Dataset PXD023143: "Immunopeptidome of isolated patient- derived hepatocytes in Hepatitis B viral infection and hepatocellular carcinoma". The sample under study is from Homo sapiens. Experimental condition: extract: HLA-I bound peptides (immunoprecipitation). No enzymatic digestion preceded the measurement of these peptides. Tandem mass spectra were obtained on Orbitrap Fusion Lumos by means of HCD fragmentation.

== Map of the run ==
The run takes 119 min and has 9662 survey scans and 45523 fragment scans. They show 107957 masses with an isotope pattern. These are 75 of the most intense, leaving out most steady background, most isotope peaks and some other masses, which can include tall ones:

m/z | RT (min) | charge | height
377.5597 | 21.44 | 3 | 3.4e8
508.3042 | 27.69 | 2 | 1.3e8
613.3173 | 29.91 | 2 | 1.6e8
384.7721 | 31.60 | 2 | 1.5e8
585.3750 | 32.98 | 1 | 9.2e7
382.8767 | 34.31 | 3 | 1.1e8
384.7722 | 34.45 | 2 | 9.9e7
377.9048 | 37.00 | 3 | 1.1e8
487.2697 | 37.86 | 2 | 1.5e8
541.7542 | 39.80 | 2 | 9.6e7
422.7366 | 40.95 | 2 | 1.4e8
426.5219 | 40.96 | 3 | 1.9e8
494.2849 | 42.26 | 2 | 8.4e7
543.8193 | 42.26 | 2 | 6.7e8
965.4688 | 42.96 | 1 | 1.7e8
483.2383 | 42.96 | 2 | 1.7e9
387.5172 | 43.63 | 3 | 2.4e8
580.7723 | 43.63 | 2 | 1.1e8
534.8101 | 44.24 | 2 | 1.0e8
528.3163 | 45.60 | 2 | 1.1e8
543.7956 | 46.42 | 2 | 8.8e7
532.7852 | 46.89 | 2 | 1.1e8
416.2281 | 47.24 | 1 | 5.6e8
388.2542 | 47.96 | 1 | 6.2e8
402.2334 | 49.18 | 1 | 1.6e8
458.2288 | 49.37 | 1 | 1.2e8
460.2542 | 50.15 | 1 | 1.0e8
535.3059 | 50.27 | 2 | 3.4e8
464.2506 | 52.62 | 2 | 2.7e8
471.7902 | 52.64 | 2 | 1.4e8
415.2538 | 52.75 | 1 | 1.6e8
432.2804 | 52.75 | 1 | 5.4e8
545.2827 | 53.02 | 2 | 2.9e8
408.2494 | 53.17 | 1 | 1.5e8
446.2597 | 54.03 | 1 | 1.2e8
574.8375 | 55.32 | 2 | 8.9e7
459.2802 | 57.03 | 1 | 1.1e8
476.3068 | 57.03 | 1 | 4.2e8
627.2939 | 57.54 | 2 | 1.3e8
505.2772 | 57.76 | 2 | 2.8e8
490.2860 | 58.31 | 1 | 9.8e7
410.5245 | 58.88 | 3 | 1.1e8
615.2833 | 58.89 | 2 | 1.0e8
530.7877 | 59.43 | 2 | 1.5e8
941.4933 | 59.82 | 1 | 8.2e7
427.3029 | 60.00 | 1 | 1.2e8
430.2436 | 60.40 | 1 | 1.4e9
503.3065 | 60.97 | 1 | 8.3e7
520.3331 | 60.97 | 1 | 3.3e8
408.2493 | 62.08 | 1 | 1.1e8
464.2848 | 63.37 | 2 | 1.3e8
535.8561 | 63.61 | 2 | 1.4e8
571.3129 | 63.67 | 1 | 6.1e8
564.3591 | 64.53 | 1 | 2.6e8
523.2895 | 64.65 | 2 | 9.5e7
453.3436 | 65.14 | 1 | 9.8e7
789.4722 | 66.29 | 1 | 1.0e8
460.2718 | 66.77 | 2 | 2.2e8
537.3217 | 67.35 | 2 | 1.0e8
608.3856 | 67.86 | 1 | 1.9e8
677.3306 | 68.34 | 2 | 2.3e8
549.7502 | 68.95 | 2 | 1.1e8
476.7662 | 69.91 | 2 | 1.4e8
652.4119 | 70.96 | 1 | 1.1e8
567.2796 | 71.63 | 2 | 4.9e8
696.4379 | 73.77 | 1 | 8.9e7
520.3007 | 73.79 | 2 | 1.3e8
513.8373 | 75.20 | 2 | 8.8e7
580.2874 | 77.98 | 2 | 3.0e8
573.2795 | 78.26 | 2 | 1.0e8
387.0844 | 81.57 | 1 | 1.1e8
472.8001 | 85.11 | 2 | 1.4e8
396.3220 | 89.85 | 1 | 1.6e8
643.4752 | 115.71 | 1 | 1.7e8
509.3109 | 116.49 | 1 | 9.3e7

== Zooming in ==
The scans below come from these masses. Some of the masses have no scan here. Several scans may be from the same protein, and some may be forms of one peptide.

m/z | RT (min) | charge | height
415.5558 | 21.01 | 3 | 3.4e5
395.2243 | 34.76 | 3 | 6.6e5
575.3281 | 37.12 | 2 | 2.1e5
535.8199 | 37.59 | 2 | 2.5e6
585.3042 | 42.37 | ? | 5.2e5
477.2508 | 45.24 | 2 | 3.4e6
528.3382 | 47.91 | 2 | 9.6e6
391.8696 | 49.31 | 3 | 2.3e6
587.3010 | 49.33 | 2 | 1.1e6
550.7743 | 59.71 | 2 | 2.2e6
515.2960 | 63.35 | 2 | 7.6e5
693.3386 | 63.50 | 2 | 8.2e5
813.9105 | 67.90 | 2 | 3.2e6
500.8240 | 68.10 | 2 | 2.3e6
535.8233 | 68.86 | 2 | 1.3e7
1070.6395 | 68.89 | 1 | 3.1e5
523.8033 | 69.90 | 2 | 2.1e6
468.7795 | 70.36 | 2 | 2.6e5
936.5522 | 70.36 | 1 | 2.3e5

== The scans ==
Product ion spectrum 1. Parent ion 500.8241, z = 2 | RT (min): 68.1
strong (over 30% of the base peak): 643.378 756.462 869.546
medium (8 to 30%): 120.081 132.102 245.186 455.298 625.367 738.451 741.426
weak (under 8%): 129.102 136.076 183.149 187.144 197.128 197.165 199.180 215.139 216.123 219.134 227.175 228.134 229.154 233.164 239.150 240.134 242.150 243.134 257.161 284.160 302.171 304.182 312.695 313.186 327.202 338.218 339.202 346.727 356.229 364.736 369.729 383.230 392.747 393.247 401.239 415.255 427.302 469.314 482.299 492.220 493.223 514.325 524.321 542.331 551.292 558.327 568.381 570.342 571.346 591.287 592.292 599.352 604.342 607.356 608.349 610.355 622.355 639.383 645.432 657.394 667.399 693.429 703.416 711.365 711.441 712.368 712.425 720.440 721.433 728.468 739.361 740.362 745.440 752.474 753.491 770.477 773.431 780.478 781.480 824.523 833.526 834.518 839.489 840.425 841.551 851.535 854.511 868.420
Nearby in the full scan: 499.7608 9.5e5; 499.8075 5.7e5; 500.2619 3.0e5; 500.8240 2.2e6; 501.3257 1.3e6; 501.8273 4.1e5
Peptide: KQVVSTLLI (confidence 0.99)
Source protein: DNA-directed RNA polymerase I subunit RPA1 (POLR1A, O95602)
Explained peaks:
* 132.102 = y1
* 187.144 = internal-TL-CO
* 197.128 = internal-TL-H2O
* 215.139 = internal-TL
* 227.175 = y2-H2O
* 228.134 = internal-QV
* 239.150 = b2-H2O
* 240.134 = b2-NH3
* 245.186 = y2
* 257.161 = b2
* 284.160 = internal-STL-H2O
* 302.171 = internal-STL
* 313.186 = b6-H2O^2
* 327.202 = internal-QVV
* 338.218 = b3-H2O
* 339.202 = b3-NH3
* 356.229 = b3
* 369.729 = b7-H2O^2
* 401.239 = internal-VSTL
* 415.255 = internal-STLL
* 427.302 = a4
* 455.298 = b4
* 524.321 = b5-H2O
* 542.331 = b5
* 625.367 = b6-H2O
* 643.378 = b6
* 728.468 = a7
* 738.451 = b7-H2O
* 756.462 = b7
* 841.551 = a8
* 851.535 = b8-H2O
* 869.546 = b8

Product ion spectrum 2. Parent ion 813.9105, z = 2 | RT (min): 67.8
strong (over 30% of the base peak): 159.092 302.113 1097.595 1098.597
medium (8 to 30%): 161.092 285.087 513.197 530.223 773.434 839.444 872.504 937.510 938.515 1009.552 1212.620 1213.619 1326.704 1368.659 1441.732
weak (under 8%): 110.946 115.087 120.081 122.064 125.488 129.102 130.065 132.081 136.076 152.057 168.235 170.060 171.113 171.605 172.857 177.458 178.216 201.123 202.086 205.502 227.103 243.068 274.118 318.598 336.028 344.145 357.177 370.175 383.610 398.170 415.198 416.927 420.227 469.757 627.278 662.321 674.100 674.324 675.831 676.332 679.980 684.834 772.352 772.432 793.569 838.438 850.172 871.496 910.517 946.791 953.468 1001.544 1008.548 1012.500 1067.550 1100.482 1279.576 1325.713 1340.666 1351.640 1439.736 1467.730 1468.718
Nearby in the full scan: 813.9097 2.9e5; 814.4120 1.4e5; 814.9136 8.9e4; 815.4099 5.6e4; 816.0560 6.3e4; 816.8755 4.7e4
Peptide: WDLDPEVRPTSAVAA (confidence 0.99)
Source protein: Apolipoprotein C-III (APOC3, P02656)
Explained peaks:
* 159.092 = imm. W
* 161.092 = y2
* 274.118 = a2
* 302.113 = b2
* 344.145 = internal-DLD
* 357.177 = internal-PTSA
* 415.198 = b3
* 530.223 = b4
* 627.278 = b5
* 772.432 = y8
* 871.496 = y9
* 1097.595 = y11
* 1212.620 = y12
* 1325.713 = y13

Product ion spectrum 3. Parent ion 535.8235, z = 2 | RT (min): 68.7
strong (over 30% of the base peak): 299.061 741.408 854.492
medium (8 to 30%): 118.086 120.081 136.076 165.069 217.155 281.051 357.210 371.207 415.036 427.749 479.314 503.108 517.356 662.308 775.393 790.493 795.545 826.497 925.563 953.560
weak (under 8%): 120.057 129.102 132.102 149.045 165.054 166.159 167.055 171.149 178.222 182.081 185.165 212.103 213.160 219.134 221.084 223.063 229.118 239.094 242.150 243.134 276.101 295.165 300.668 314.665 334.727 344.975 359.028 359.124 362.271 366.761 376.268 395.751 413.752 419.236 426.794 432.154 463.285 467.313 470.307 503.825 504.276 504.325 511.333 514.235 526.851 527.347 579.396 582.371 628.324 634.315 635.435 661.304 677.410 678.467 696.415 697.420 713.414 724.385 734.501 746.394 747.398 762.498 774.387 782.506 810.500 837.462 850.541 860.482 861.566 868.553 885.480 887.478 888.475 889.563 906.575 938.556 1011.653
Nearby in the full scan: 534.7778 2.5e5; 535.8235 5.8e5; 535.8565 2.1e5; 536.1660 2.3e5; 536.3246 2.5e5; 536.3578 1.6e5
Peptide: M(ox)QPRVLLVV (confidence 0.99)
Source protein: Apolipoprotein C-III (APOC3, P02656)
Explained peaks:
* 118.086 = y1
* 212.103 = b2-CH4SO
* 217.155 = y2
* 276.101 = b2
* 314.665 = b5^2
* 371.207 = b6^2
* 419.236 = b7-NH3^2
* 427.749 = b7^2
* 503.825 = precursor-CH4SO^2
* 504.325 = precursor-CH4SO^2 isotope
* 579.396 = internal-PRVLL
* 628.324 = b5
* 677.410 = b6-CH4SO
* 678.467 = internal-PRVLLV
* 713.414 = a6
* 724.385 = b6-NH3
* 741.408 = b6
* 790.493 = b7-CH4SO
* 795.545 = y7
* 826.497 = a7
* 837.462 = b7-NH3
* 854.492 = b7
* 889.563 = b8-CH4SO
* 906.575 = y8-NH3
* 925.563 = a8
* 953.560 = b8

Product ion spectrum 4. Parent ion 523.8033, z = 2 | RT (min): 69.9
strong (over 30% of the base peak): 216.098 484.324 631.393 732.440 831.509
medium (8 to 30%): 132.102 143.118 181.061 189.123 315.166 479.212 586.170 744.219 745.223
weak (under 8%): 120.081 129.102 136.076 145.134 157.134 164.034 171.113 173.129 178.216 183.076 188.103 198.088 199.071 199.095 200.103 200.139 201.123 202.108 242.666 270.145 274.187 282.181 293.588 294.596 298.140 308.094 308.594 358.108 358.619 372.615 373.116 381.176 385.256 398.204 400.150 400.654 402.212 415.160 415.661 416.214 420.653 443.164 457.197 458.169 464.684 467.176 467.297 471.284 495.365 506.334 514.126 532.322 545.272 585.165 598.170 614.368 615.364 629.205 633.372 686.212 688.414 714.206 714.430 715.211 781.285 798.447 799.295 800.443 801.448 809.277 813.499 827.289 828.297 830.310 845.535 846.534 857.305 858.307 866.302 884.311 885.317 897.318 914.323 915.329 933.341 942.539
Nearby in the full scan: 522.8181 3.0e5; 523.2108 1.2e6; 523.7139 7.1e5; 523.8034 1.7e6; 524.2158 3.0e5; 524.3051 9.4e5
Peptide: SQVTFPIRV (confidence 0.99)
Source protein: Dedicator of cytokinesis protein 8 (DOCK8, Q8NF50)
Explained peaks:
* 120.081 = imm. F
* 173.129 = internal-VT-CO
* 188.103 = a2
* 198.088 = b2-H2O
* 199.071 = b2-NH3
* 201.123 = internal-VT
* 216.098 = b2
* 242.666 = y4^2
* 274.187 = y2
* 298.140 = b3-NH3
* 315.166 = b3
* 398.204 = b4-H2O
* 416.214 = b4
* 467.297 = y4-NH3
* 471.284 = y8-H2O^2
* 484.324 = y4
* 545.272 = b5-H2O
* 614.368 = y5-NH3
* 631.393 = y5
* 714.430 = y6-H2O
* 732.440 = y6
* 813.499 = y7-H2O
* 831.509 = y7
* 942.539 = y8-NH3

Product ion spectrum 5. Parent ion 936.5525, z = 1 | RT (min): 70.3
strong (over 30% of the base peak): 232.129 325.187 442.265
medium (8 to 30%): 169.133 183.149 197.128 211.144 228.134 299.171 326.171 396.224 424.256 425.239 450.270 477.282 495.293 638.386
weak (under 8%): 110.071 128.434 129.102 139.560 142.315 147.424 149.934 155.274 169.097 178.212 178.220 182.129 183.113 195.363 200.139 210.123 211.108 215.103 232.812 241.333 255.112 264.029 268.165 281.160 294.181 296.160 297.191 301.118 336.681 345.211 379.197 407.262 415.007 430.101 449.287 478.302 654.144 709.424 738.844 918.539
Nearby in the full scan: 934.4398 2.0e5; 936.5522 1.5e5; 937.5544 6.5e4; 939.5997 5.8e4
Peptide: QVAPVPLNV (confidence 0.99)
Source protein: Kinectin (KTN1, Q86UP2)
Explained peaks:
* 169.097 = internal-AP
* 169.133 = internal-PV-CO
* 183.149 = internal-PL-CO
* 197.128 = internal-PV
* 200.139 = a2
* 211.144 = internal-PL
* 228.134 = b2
* 232.129 = y2
* 268.165 = internal-VAP
* 294.181 = internal-PVP
* 299.171 = b3
* 325.187 = internal-PLN
* 345.211 = y3
* 379.197 = b4-NH3
* 396.224 = b4
* 407.262 = internal-PVPL
* 424.256 = y4-H2O
* 425.239 = y4-NH3
* 442.265 = y4
* 477.282 = b5-H2O
* 495.293 = b5
* 638.386 = y6
* 709.424 = y7
* 918.539 = precursor-H2O

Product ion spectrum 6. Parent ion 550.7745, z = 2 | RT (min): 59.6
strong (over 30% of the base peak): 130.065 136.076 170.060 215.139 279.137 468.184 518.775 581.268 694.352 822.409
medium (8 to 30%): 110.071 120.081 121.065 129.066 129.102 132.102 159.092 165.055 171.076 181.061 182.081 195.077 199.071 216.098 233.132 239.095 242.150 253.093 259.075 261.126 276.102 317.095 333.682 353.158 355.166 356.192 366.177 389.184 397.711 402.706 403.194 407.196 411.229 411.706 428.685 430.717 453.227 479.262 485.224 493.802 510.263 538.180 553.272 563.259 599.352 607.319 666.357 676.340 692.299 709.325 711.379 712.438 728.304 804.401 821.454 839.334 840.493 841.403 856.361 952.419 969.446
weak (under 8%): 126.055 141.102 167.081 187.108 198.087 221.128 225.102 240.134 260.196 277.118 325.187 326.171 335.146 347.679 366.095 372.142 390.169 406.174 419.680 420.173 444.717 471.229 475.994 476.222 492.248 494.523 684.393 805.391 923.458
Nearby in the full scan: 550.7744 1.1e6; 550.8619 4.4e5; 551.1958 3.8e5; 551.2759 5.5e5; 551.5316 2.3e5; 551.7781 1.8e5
Peptide: SQHDILQM(ox)I (confidence 0.99)
Source protein: Proliferation marker protein Ki-67 (MKI67, P46013)
Explained peaks:
* 110.071 = imm. H
* 132.102 = y1
* 198.087 = b2-H2O
* 199.071 = b2-NH3
* 215.139 = y2-CH4SO
* 216.098 = b2
* 261.126 = y2-H2O
* 279.137 = y2
* 335.146 = b3-H2O
* 347.679 = b6^2
* 353.158 = b3
* 366.177 = internal-HDI
* 389.184 = y3-H2O
* 390.169 = y3-NH3
* 402.706 = b7-H2O^2
* 403.194 = b7-NH3^2
* 407.196 = y3
* 411.706 = b7^2
* 468.184 = b4
* 476.222 = b8-H2O^2
* 479.262 = internal-HDIL
* 485.224 = b8^2
* 518.775 = precursor-CH4SO^2
* 553.272 = a5
* 563.259 = b5-H2O
* 581.268 = b5
* 666.357 = a6
* 676.340 = b6-H2O
* 684.393 = y6-CH4SO
* 694.352 = b6
* 804.401 = b7-H2O
* 805.391 = b7-NH3
* 821.454 = y7-CH4SO
* 822.409 = b7
* 952.419 = b8-NH3
* 969.446 = b8

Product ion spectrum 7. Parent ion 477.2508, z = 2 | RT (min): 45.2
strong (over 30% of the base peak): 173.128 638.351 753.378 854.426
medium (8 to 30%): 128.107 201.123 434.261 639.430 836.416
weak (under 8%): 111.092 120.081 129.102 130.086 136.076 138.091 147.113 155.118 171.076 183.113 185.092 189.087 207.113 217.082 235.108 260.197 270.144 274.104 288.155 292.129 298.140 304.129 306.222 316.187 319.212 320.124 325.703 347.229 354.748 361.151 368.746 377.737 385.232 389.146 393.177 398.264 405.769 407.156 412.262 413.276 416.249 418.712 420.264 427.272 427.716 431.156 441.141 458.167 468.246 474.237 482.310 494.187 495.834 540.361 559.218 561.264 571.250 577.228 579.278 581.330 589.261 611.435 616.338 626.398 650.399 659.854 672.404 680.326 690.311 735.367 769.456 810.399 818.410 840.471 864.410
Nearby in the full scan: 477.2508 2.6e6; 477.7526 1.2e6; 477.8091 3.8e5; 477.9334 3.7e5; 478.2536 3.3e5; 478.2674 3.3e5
Peptide: VTDGFSSLK (confidence 0.99)
Source protein: Apolipoprotein C-III (APOC3, P02656)
Explained peaks:
* 120.081 = imm. F
* 129.102 = y1-H2O
* 130.086 = y1-NH3
* 147.113 = y1
* 173.128 = a2
* 183.113 = b2-H2O
* 189.087 = internal-TD-CO
* 201.123 = b2
* 207.113 = internal-FS-CO
* 217.082 = internal-TD
* 235.108 = internal-FS
* 260.197 = y2
* 274.104 = internal-TDG
* 288.155 = a3
* 292.129 = internal-GFS
* 298.140 = b3-H2O
* 320.124 = internal-DGF
* 347.229 = y3
* 407.156 = internal-DGFS
* 416.249 = y4-H2O
* 418.712 = y8-H2O^2
* 427.716 = y8^2
* 434.261 = y4
* 468.246 = precursor-H2O^2
* 581.330 = y5
* 589.261 = b6-H2O
* 638.351 = y6
* 735.367 = y7-H2O
* 753.378 = y7
* 836.416 = y8-H2O
* 854.426 = y8

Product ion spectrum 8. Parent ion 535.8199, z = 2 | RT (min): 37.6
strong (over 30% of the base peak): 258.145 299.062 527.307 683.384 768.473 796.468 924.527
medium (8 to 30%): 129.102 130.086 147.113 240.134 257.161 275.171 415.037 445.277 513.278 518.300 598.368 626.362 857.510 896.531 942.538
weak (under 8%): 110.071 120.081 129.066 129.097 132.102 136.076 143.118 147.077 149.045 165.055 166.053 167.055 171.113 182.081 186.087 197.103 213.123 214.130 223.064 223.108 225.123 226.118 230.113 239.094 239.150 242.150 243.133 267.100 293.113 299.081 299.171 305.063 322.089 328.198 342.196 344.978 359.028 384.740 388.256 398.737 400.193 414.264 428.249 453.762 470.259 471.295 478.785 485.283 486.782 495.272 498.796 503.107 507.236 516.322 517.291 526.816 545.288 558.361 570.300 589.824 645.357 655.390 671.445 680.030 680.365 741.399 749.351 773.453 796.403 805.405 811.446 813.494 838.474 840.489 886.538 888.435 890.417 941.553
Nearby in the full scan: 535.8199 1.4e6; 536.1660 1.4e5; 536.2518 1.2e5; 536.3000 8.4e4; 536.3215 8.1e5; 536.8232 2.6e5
Peptide: GRGEIIGIQK (confidence 0.99)
Source protein: Transmembrane protein 45B (TMEM45B, Q96B21)
Explained peaks:
* 129.102 = y1-H2O
* 130.086 = y1-NH3
* 143.118 = internal-IG-CO
* 147.113 = y1
* 171.113 = internal-IG
* 197.103 = b2-NH3
* 214.130 = b2
* 225.123 = internal-EI-H2O
* 242.150 = internal-IQ
* 243.133 = internal-EI
* 257.161 = y2-H2O
* 258.145 = y2-NH3
* 275.171 = y2
* 299.171 = internal-GIQ
* 342.196 = b7^2
* 388.256 = y3
* 398.737 = b8^2
* 400.193 = b4
* 428.249 = y4-NH3
* 445.277 = y4
* 453.762 = b9-H2O^2
* 485.283 = a5
* 495.272 = b5-H2O
* 498.796 = y9-NH3^2
* 513.278 = b5
* 526.816 = precursor-H2O^2
* 527.307 = precursor-NH3^2
* 558.361 = y5
* 598.368 = a6
* 626.362 = b6
* 655.390 = a7
* 671.445 = y6
* 683.384 = b7
* 768.473 = a8
* 796.468 = b8
* 840.489 = y8-NH3
* 857.510 = y8
* 896.531 = a9
* 924.527 = b9

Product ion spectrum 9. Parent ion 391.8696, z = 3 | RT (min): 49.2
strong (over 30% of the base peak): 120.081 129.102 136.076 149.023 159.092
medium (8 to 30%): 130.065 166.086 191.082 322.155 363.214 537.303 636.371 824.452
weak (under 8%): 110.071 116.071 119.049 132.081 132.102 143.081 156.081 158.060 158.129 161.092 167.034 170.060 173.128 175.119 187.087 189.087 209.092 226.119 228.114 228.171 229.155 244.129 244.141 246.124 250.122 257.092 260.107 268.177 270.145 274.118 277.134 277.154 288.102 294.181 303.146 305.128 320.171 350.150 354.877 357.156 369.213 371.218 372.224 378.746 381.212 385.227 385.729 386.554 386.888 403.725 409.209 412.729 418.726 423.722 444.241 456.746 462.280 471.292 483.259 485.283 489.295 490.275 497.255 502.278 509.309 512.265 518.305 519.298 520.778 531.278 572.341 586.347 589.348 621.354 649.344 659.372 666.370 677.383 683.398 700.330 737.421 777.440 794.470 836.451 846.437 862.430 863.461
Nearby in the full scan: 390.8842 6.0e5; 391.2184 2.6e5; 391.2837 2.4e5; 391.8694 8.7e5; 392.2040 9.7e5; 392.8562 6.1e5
Peptide: YWSTVKDKF (confidence 0.99)
Source protein: Apolipoprotein C-III (APOC3, P02656)
Explained peaks:
* 120.081 = imm. F
* 136.076 = imm. Y
* 159.092 = imm. W
* 161.092 = internal-ST-CO
* 166.086 = y1
* 189.087 = internal-ST
* 228.171 = internal-VK
* 244.129 = internal-KD
* 246.124 = internal-WS-CO
* 274.118 = internal-WS
* 277.154 = y2-NH3
* 294.181 = y2
* 322.155 = a2
* 350.150 = b2
* 369.213 = y6^2
* 372.224 = internal-KDK
* 403.725 = y7-H2O^2
* 409.209 = y3
* 412.729 = y7^2
* 471.292 = internal-VKDK
* 497.255 = y8-NH3^2
* 519.298 = y4-H2O
* 537.303 = y4
* 636.371 = y5
* 737.421 = y6
* 824.452 = y7

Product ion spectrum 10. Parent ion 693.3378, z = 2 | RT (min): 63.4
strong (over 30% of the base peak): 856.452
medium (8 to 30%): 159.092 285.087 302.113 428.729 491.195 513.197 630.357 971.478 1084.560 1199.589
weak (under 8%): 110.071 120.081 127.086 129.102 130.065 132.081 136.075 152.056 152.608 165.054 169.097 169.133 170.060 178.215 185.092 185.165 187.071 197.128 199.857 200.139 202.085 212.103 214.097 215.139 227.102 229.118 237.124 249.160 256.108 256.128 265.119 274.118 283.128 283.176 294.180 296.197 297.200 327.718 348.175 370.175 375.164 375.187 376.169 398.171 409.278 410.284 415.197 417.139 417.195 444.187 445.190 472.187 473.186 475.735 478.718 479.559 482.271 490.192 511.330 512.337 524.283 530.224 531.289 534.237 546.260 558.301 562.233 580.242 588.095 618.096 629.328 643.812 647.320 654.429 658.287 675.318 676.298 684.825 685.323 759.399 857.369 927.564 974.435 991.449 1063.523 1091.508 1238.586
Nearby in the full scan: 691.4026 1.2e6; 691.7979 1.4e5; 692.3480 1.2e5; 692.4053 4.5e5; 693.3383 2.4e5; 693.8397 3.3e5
Compared with scan 2, the neutral mass is about 241.15 Da lighter. Shared peaks include that scan's b2, b3 and b4. Moved by the same mass: scan 2's y8 to 531.289 (y5 here), y9 to 630.357 (y6 here), y11 to 856.452 (y8 here), y12 to 971.478 (y9 here), y13 to 1084.560 (y10 here).
Peptide: WDLDPEVRPTSA (confidence 0.99)
Source protein: Apolipoprotein C-III (APOC3, P02656)
Explained peaks:
* 159.092 = imm. W
* 227.102 = internal-PE
* 229.118 = internal-DL
* 274.118 = a2
* 302.113 = b2
* 375.187 = y4
* 415.197 = b3
* 428.729 = y8^2
* 482.271 = internal-PEVR
* 530.224 = b4
* 531.289 = y5
* 546.260 = b9-NH3^2
* 630.357 = y6
* 684.825 = precursor-NH3^2
* 685.323 = precursor-NH3^2 isotope
* 759.399 = y7
* 856.452 = y8
* 971.478 = y9
* 1084.560 = y10
* 1091.508 = b9-NH3
* 1199.589 = y11

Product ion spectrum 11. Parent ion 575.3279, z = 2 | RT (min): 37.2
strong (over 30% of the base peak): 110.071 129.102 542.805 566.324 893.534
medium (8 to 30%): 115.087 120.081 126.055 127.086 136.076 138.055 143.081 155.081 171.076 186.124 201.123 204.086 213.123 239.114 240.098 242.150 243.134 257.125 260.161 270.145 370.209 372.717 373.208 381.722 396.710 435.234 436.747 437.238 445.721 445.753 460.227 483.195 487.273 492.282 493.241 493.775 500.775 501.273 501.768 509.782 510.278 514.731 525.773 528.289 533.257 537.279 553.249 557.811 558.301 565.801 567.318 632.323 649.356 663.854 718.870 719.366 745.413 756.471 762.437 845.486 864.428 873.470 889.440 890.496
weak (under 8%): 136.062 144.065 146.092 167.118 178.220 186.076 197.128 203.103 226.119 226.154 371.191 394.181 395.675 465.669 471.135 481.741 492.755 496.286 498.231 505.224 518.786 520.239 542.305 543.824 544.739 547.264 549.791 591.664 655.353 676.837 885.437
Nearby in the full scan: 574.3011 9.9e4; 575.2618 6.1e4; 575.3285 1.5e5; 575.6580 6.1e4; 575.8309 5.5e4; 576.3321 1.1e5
Peptide: QQHRVLQQL (confidence 0.99)
Source protein: BMP-2-inducible protein kinase (BMP2K, Q9NSY1)
Explained peaks:
* 110.071 = imm. H
* 239.114 = b2-H2O
* 240.098 = b2-NH3
* 242.150 = y2-H2O
* 243.134 = y2-NH3
* 257.125 = b2
* 260.161 = y2
* 370.209 = y3-H2O
* 371.191 = y3-NH3
* 372.717 = b6-H2O^2
* 373.208 = b6-NH3^2
* 381.722 = b6^2
* 394.181 = b3
* 436.747 = b7-H2O^2
* 437.238 = b7-NH3^2
* 445.753 = b7^2
* 500.775 = b8-H2O^2
* 501.273 = b8-NH3^2
* 509.782 = b8^2
* 533.257 = b4-NH3
* 566.324 = precursor-H2O^2
* 632.323 = b5-NH3
* 649.356 = b5
* 745.413 = b6-NH3
* 756.471 = y6
* 762.437 = b6
* 873.470 = b7-NH3
* 890.496 = b7
* 893.534 = y7

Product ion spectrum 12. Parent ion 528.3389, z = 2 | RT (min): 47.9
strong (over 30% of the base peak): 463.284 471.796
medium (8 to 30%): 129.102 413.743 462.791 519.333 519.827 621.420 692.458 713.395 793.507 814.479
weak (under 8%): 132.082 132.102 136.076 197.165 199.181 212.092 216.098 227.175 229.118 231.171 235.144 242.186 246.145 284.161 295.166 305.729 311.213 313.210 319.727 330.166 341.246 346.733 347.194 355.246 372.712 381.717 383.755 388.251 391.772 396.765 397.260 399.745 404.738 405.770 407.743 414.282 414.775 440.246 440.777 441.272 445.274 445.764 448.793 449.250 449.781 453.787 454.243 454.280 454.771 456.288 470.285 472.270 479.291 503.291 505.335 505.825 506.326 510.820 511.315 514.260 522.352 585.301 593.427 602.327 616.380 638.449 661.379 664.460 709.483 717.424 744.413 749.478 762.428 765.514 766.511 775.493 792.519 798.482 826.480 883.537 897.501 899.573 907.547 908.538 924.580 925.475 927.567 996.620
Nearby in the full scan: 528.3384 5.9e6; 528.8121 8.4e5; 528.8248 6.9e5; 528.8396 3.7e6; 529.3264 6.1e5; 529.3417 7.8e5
Peptide: RRILVATNL (confidence 0.99)
Source protein: Spliceosome RNA helicase DDX39B (DDX39B, Q13838) (or a close relative)
Explained peaks:
* 132.102 = y1
* 229.118 = y2-NH3
* 246.145 = y2
* 311.213 = b5-NH3^2
* 313.210 = b2
* 319.727 = b5^2
* 330.166 = y3-NH3
* 346.733 = b6-NH3^2
* 347.194 = y3
* 355.246 = b6^2
* 396.765 = b7-H2O^2
* 397.260 = b7-NH3^2
* 405.770 = b7^2
* 453.787 = b8-H2O^2
* 454.280 = b8-NH3^2
* 462.791 = b8^2
* 519.333 = precursor-H2O^2
* 519.827 = precursor-NH3^2
* 522.352 = b4-NH3
* 621.420 = b5-NH3
* 638.449 = b5
* 692.458 = b6-NH3
* 709.483 = b6
* 792.519 = b7-H2O
* 793.507 = b7-NH3
* 899.573 = y8
* 907.547 = b8-NH3
* 924.580 = b8

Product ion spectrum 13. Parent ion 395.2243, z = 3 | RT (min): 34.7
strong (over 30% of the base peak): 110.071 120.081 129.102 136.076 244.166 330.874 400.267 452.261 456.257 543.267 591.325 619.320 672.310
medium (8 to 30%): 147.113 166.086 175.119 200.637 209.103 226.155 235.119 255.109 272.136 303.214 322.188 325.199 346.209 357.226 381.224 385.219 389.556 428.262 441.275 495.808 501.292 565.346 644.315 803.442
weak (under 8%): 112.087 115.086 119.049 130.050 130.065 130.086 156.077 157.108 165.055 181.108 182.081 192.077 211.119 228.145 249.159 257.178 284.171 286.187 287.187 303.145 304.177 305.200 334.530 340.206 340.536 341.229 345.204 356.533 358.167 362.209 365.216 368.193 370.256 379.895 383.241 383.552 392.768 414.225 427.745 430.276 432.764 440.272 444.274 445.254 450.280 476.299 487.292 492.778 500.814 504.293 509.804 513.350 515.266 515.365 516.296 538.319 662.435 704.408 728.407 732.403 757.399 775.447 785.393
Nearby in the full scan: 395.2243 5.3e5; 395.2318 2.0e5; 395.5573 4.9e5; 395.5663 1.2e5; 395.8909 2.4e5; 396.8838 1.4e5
Peptide: DRLAYIAHPK (confidence 0.99)
Source protein: Large ribosomal subunit protein eL29 (RPL29, P47914)
Explained peaks:
* 110.071 = imm. H
* 112.087 = imm. R-NH3
* 129.102 = y1-H2O
* 130.086 = y1-NH3
* 136.076 = imm. Y
* 147.113 = y1
* 226.155 = y2-H2O
* 244.166 = y2
* 255.109 = b2-NH3
* 272.136 = b2
* 322.188 = internal-IAH
* 341.229 = internal-RLA
* 357.226 = a3
* 368.193 = b3-NH3
* 381.224 = y3
* 385.219 = b3
* 428.262 = a4
* 452.261 = y4
* 456.257 = b4
* 504.293 = internal-RLAY
* 565.346 = y5
* 591.325 = a5
* 619.320 = b5
* 704.408 = a6
* 728.407 = y6
* 732.403 = b6
* 775.447 = a7
* 803.442 = b7

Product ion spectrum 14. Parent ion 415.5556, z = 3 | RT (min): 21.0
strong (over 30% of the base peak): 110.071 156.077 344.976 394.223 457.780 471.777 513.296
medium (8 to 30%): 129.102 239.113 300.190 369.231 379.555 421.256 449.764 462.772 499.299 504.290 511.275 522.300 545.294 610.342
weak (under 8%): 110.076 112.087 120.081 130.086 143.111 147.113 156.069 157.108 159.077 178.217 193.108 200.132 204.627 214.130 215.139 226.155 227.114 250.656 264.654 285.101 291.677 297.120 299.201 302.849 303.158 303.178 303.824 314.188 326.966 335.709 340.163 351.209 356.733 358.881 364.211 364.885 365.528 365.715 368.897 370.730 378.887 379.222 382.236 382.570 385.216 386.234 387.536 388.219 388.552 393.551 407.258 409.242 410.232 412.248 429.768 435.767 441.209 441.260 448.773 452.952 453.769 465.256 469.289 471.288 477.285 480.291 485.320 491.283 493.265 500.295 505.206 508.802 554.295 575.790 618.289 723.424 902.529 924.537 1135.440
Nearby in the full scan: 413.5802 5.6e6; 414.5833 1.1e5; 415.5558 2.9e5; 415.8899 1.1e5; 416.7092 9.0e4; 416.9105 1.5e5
Peptide: RRNTVLTTM(ox)H (confidence 0.99)
Source protein: Dedicator of cytokinesis protein 8 (DOCK8, Q8NF50)
Explained peaks:
* 110.071 = imm. H
* 112.087 = imm. R-NH3
* 156.077 = y1
* 157.108 = b2^2
* 214.130 = b3^2
* 239.113 = y2-CH4SO
* 264.654 = b4^2
* 285.101 = y2-H2O
* 314.188 = b5^2
* 340.163 = y3-CH4SO
* 370.730 = b6^2
* 394.223 = precursor-CH4SO^3
* 409.242 = b3-H2O
* 412.248 = b7-H2O^2
* 421.256 = b7^2
* 441.209 = y4-CH4SO
* 462.772 = b8-H2O^2
* 471.777 = b8^2
* 505.206 = y4
* 511.275 = b4-NH3
* 545.294 = b9^2
* 554.295 = y5-CH4SO
* 610.342 = b5-NH3
* 618.289 = y5
* 723.424 = b6-NH3
* 924.537 = b8-H2O

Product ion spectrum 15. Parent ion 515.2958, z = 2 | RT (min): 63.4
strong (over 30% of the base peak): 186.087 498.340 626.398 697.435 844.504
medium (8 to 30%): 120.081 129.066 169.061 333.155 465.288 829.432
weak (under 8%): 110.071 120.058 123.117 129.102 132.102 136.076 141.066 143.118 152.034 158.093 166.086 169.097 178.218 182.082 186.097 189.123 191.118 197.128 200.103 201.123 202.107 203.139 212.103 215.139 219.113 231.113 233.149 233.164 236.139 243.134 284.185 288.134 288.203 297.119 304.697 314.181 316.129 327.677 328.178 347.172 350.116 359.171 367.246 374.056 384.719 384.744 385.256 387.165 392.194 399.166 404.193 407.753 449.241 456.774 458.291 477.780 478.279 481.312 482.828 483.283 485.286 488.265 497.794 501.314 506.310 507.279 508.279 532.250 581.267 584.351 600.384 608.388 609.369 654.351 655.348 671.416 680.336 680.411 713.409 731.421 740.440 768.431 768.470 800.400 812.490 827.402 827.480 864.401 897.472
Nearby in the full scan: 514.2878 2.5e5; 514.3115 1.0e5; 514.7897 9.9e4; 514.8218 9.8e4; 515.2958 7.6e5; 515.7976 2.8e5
Peptide: GQFAAPLRGI (confidence 0.99)
Source protein: Complement C1q tumor necrosis factor-related protein 6 (C1QTNF6, Q9BXI9)
Explained peaks:
* 120.081 = imm. F
* 132.102 = y1
* 158.093 = a2
* 169.061 = b2-NH3
* 169.097 = internal-AP
* 186.087 = b2
* 189.123 = y2
* 191.118 = internal-FA-CO
* 219.113 = internal-FA
* 316.129 = b3-NH3
* 333.155 = b3
* 347.172 = internal-QFA
* 367.246 = internal-PLR
* 387.165 = b4-NH3
* 404.193 = b4
* 609.369 = y6-NH3
* 626.398 = y6
* 680.411 = y7-NH3
* 697.435 = y7
* 827.480 = y8-NH3
* 844.504 = y8

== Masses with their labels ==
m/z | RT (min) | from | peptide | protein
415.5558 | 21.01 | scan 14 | RRNTVLTTM(ox)H | DOCK8
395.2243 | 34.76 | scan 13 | DRLAYIAHPK | RPL29
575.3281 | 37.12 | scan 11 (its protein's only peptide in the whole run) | QQHRVLQQL | BMP2K (rests on one peptide)
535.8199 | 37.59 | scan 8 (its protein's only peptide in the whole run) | GRGEIIGIQK | TMEM45B (rests on one peptide)
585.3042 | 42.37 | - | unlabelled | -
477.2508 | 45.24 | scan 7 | VTDGFSSLK | APOC3
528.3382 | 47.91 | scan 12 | RRILVATNL | DDX39B (or a close relative)
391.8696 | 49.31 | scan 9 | YWSTVKDKF | APOC3
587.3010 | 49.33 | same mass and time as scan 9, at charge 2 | YWSTVKDKF | APOC3
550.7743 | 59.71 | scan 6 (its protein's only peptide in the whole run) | SQHDILQM(ox)I | MKI67 (rests on one peptide)
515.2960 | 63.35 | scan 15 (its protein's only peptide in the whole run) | GQFAAPLRGI | C1QTNF6 (rests on one peptide)
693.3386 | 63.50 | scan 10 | WDLDPEVRPTSA | APOC3
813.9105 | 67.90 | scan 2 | WDLDPEVRPTSAVAA | APOC3
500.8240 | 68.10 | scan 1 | KQVVSTLLI | POLR1A
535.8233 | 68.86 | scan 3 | M(ox)QPRVLLVV | APOC3
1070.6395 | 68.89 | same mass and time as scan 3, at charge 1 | M(ox)QPRVLLVV | APOC3
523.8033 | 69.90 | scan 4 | SQVTFPIRV | DOCK8
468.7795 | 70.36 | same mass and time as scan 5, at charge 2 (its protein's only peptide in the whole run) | QVAPVPLNV | KTN1 (rests on one peptide)
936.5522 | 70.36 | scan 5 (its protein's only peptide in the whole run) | QVAPVPLNV | KTN1 (rests on one peptide)

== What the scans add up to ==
- Scans 2, 3, 7, 9 and 10: 5 peptides of Apolipoprotein C-III (APOC3, P02656). These scans cover residues 1-9, 63-71, 73-81 and 85-99 of its 99 residues.
- Scans 4 and 14: 2 peptides of Dedicator of cytokinesis protein 8 (DOCK8, Q8NF50). These scans cover residues 751-759 and 1914-1923 of its 2099 residues.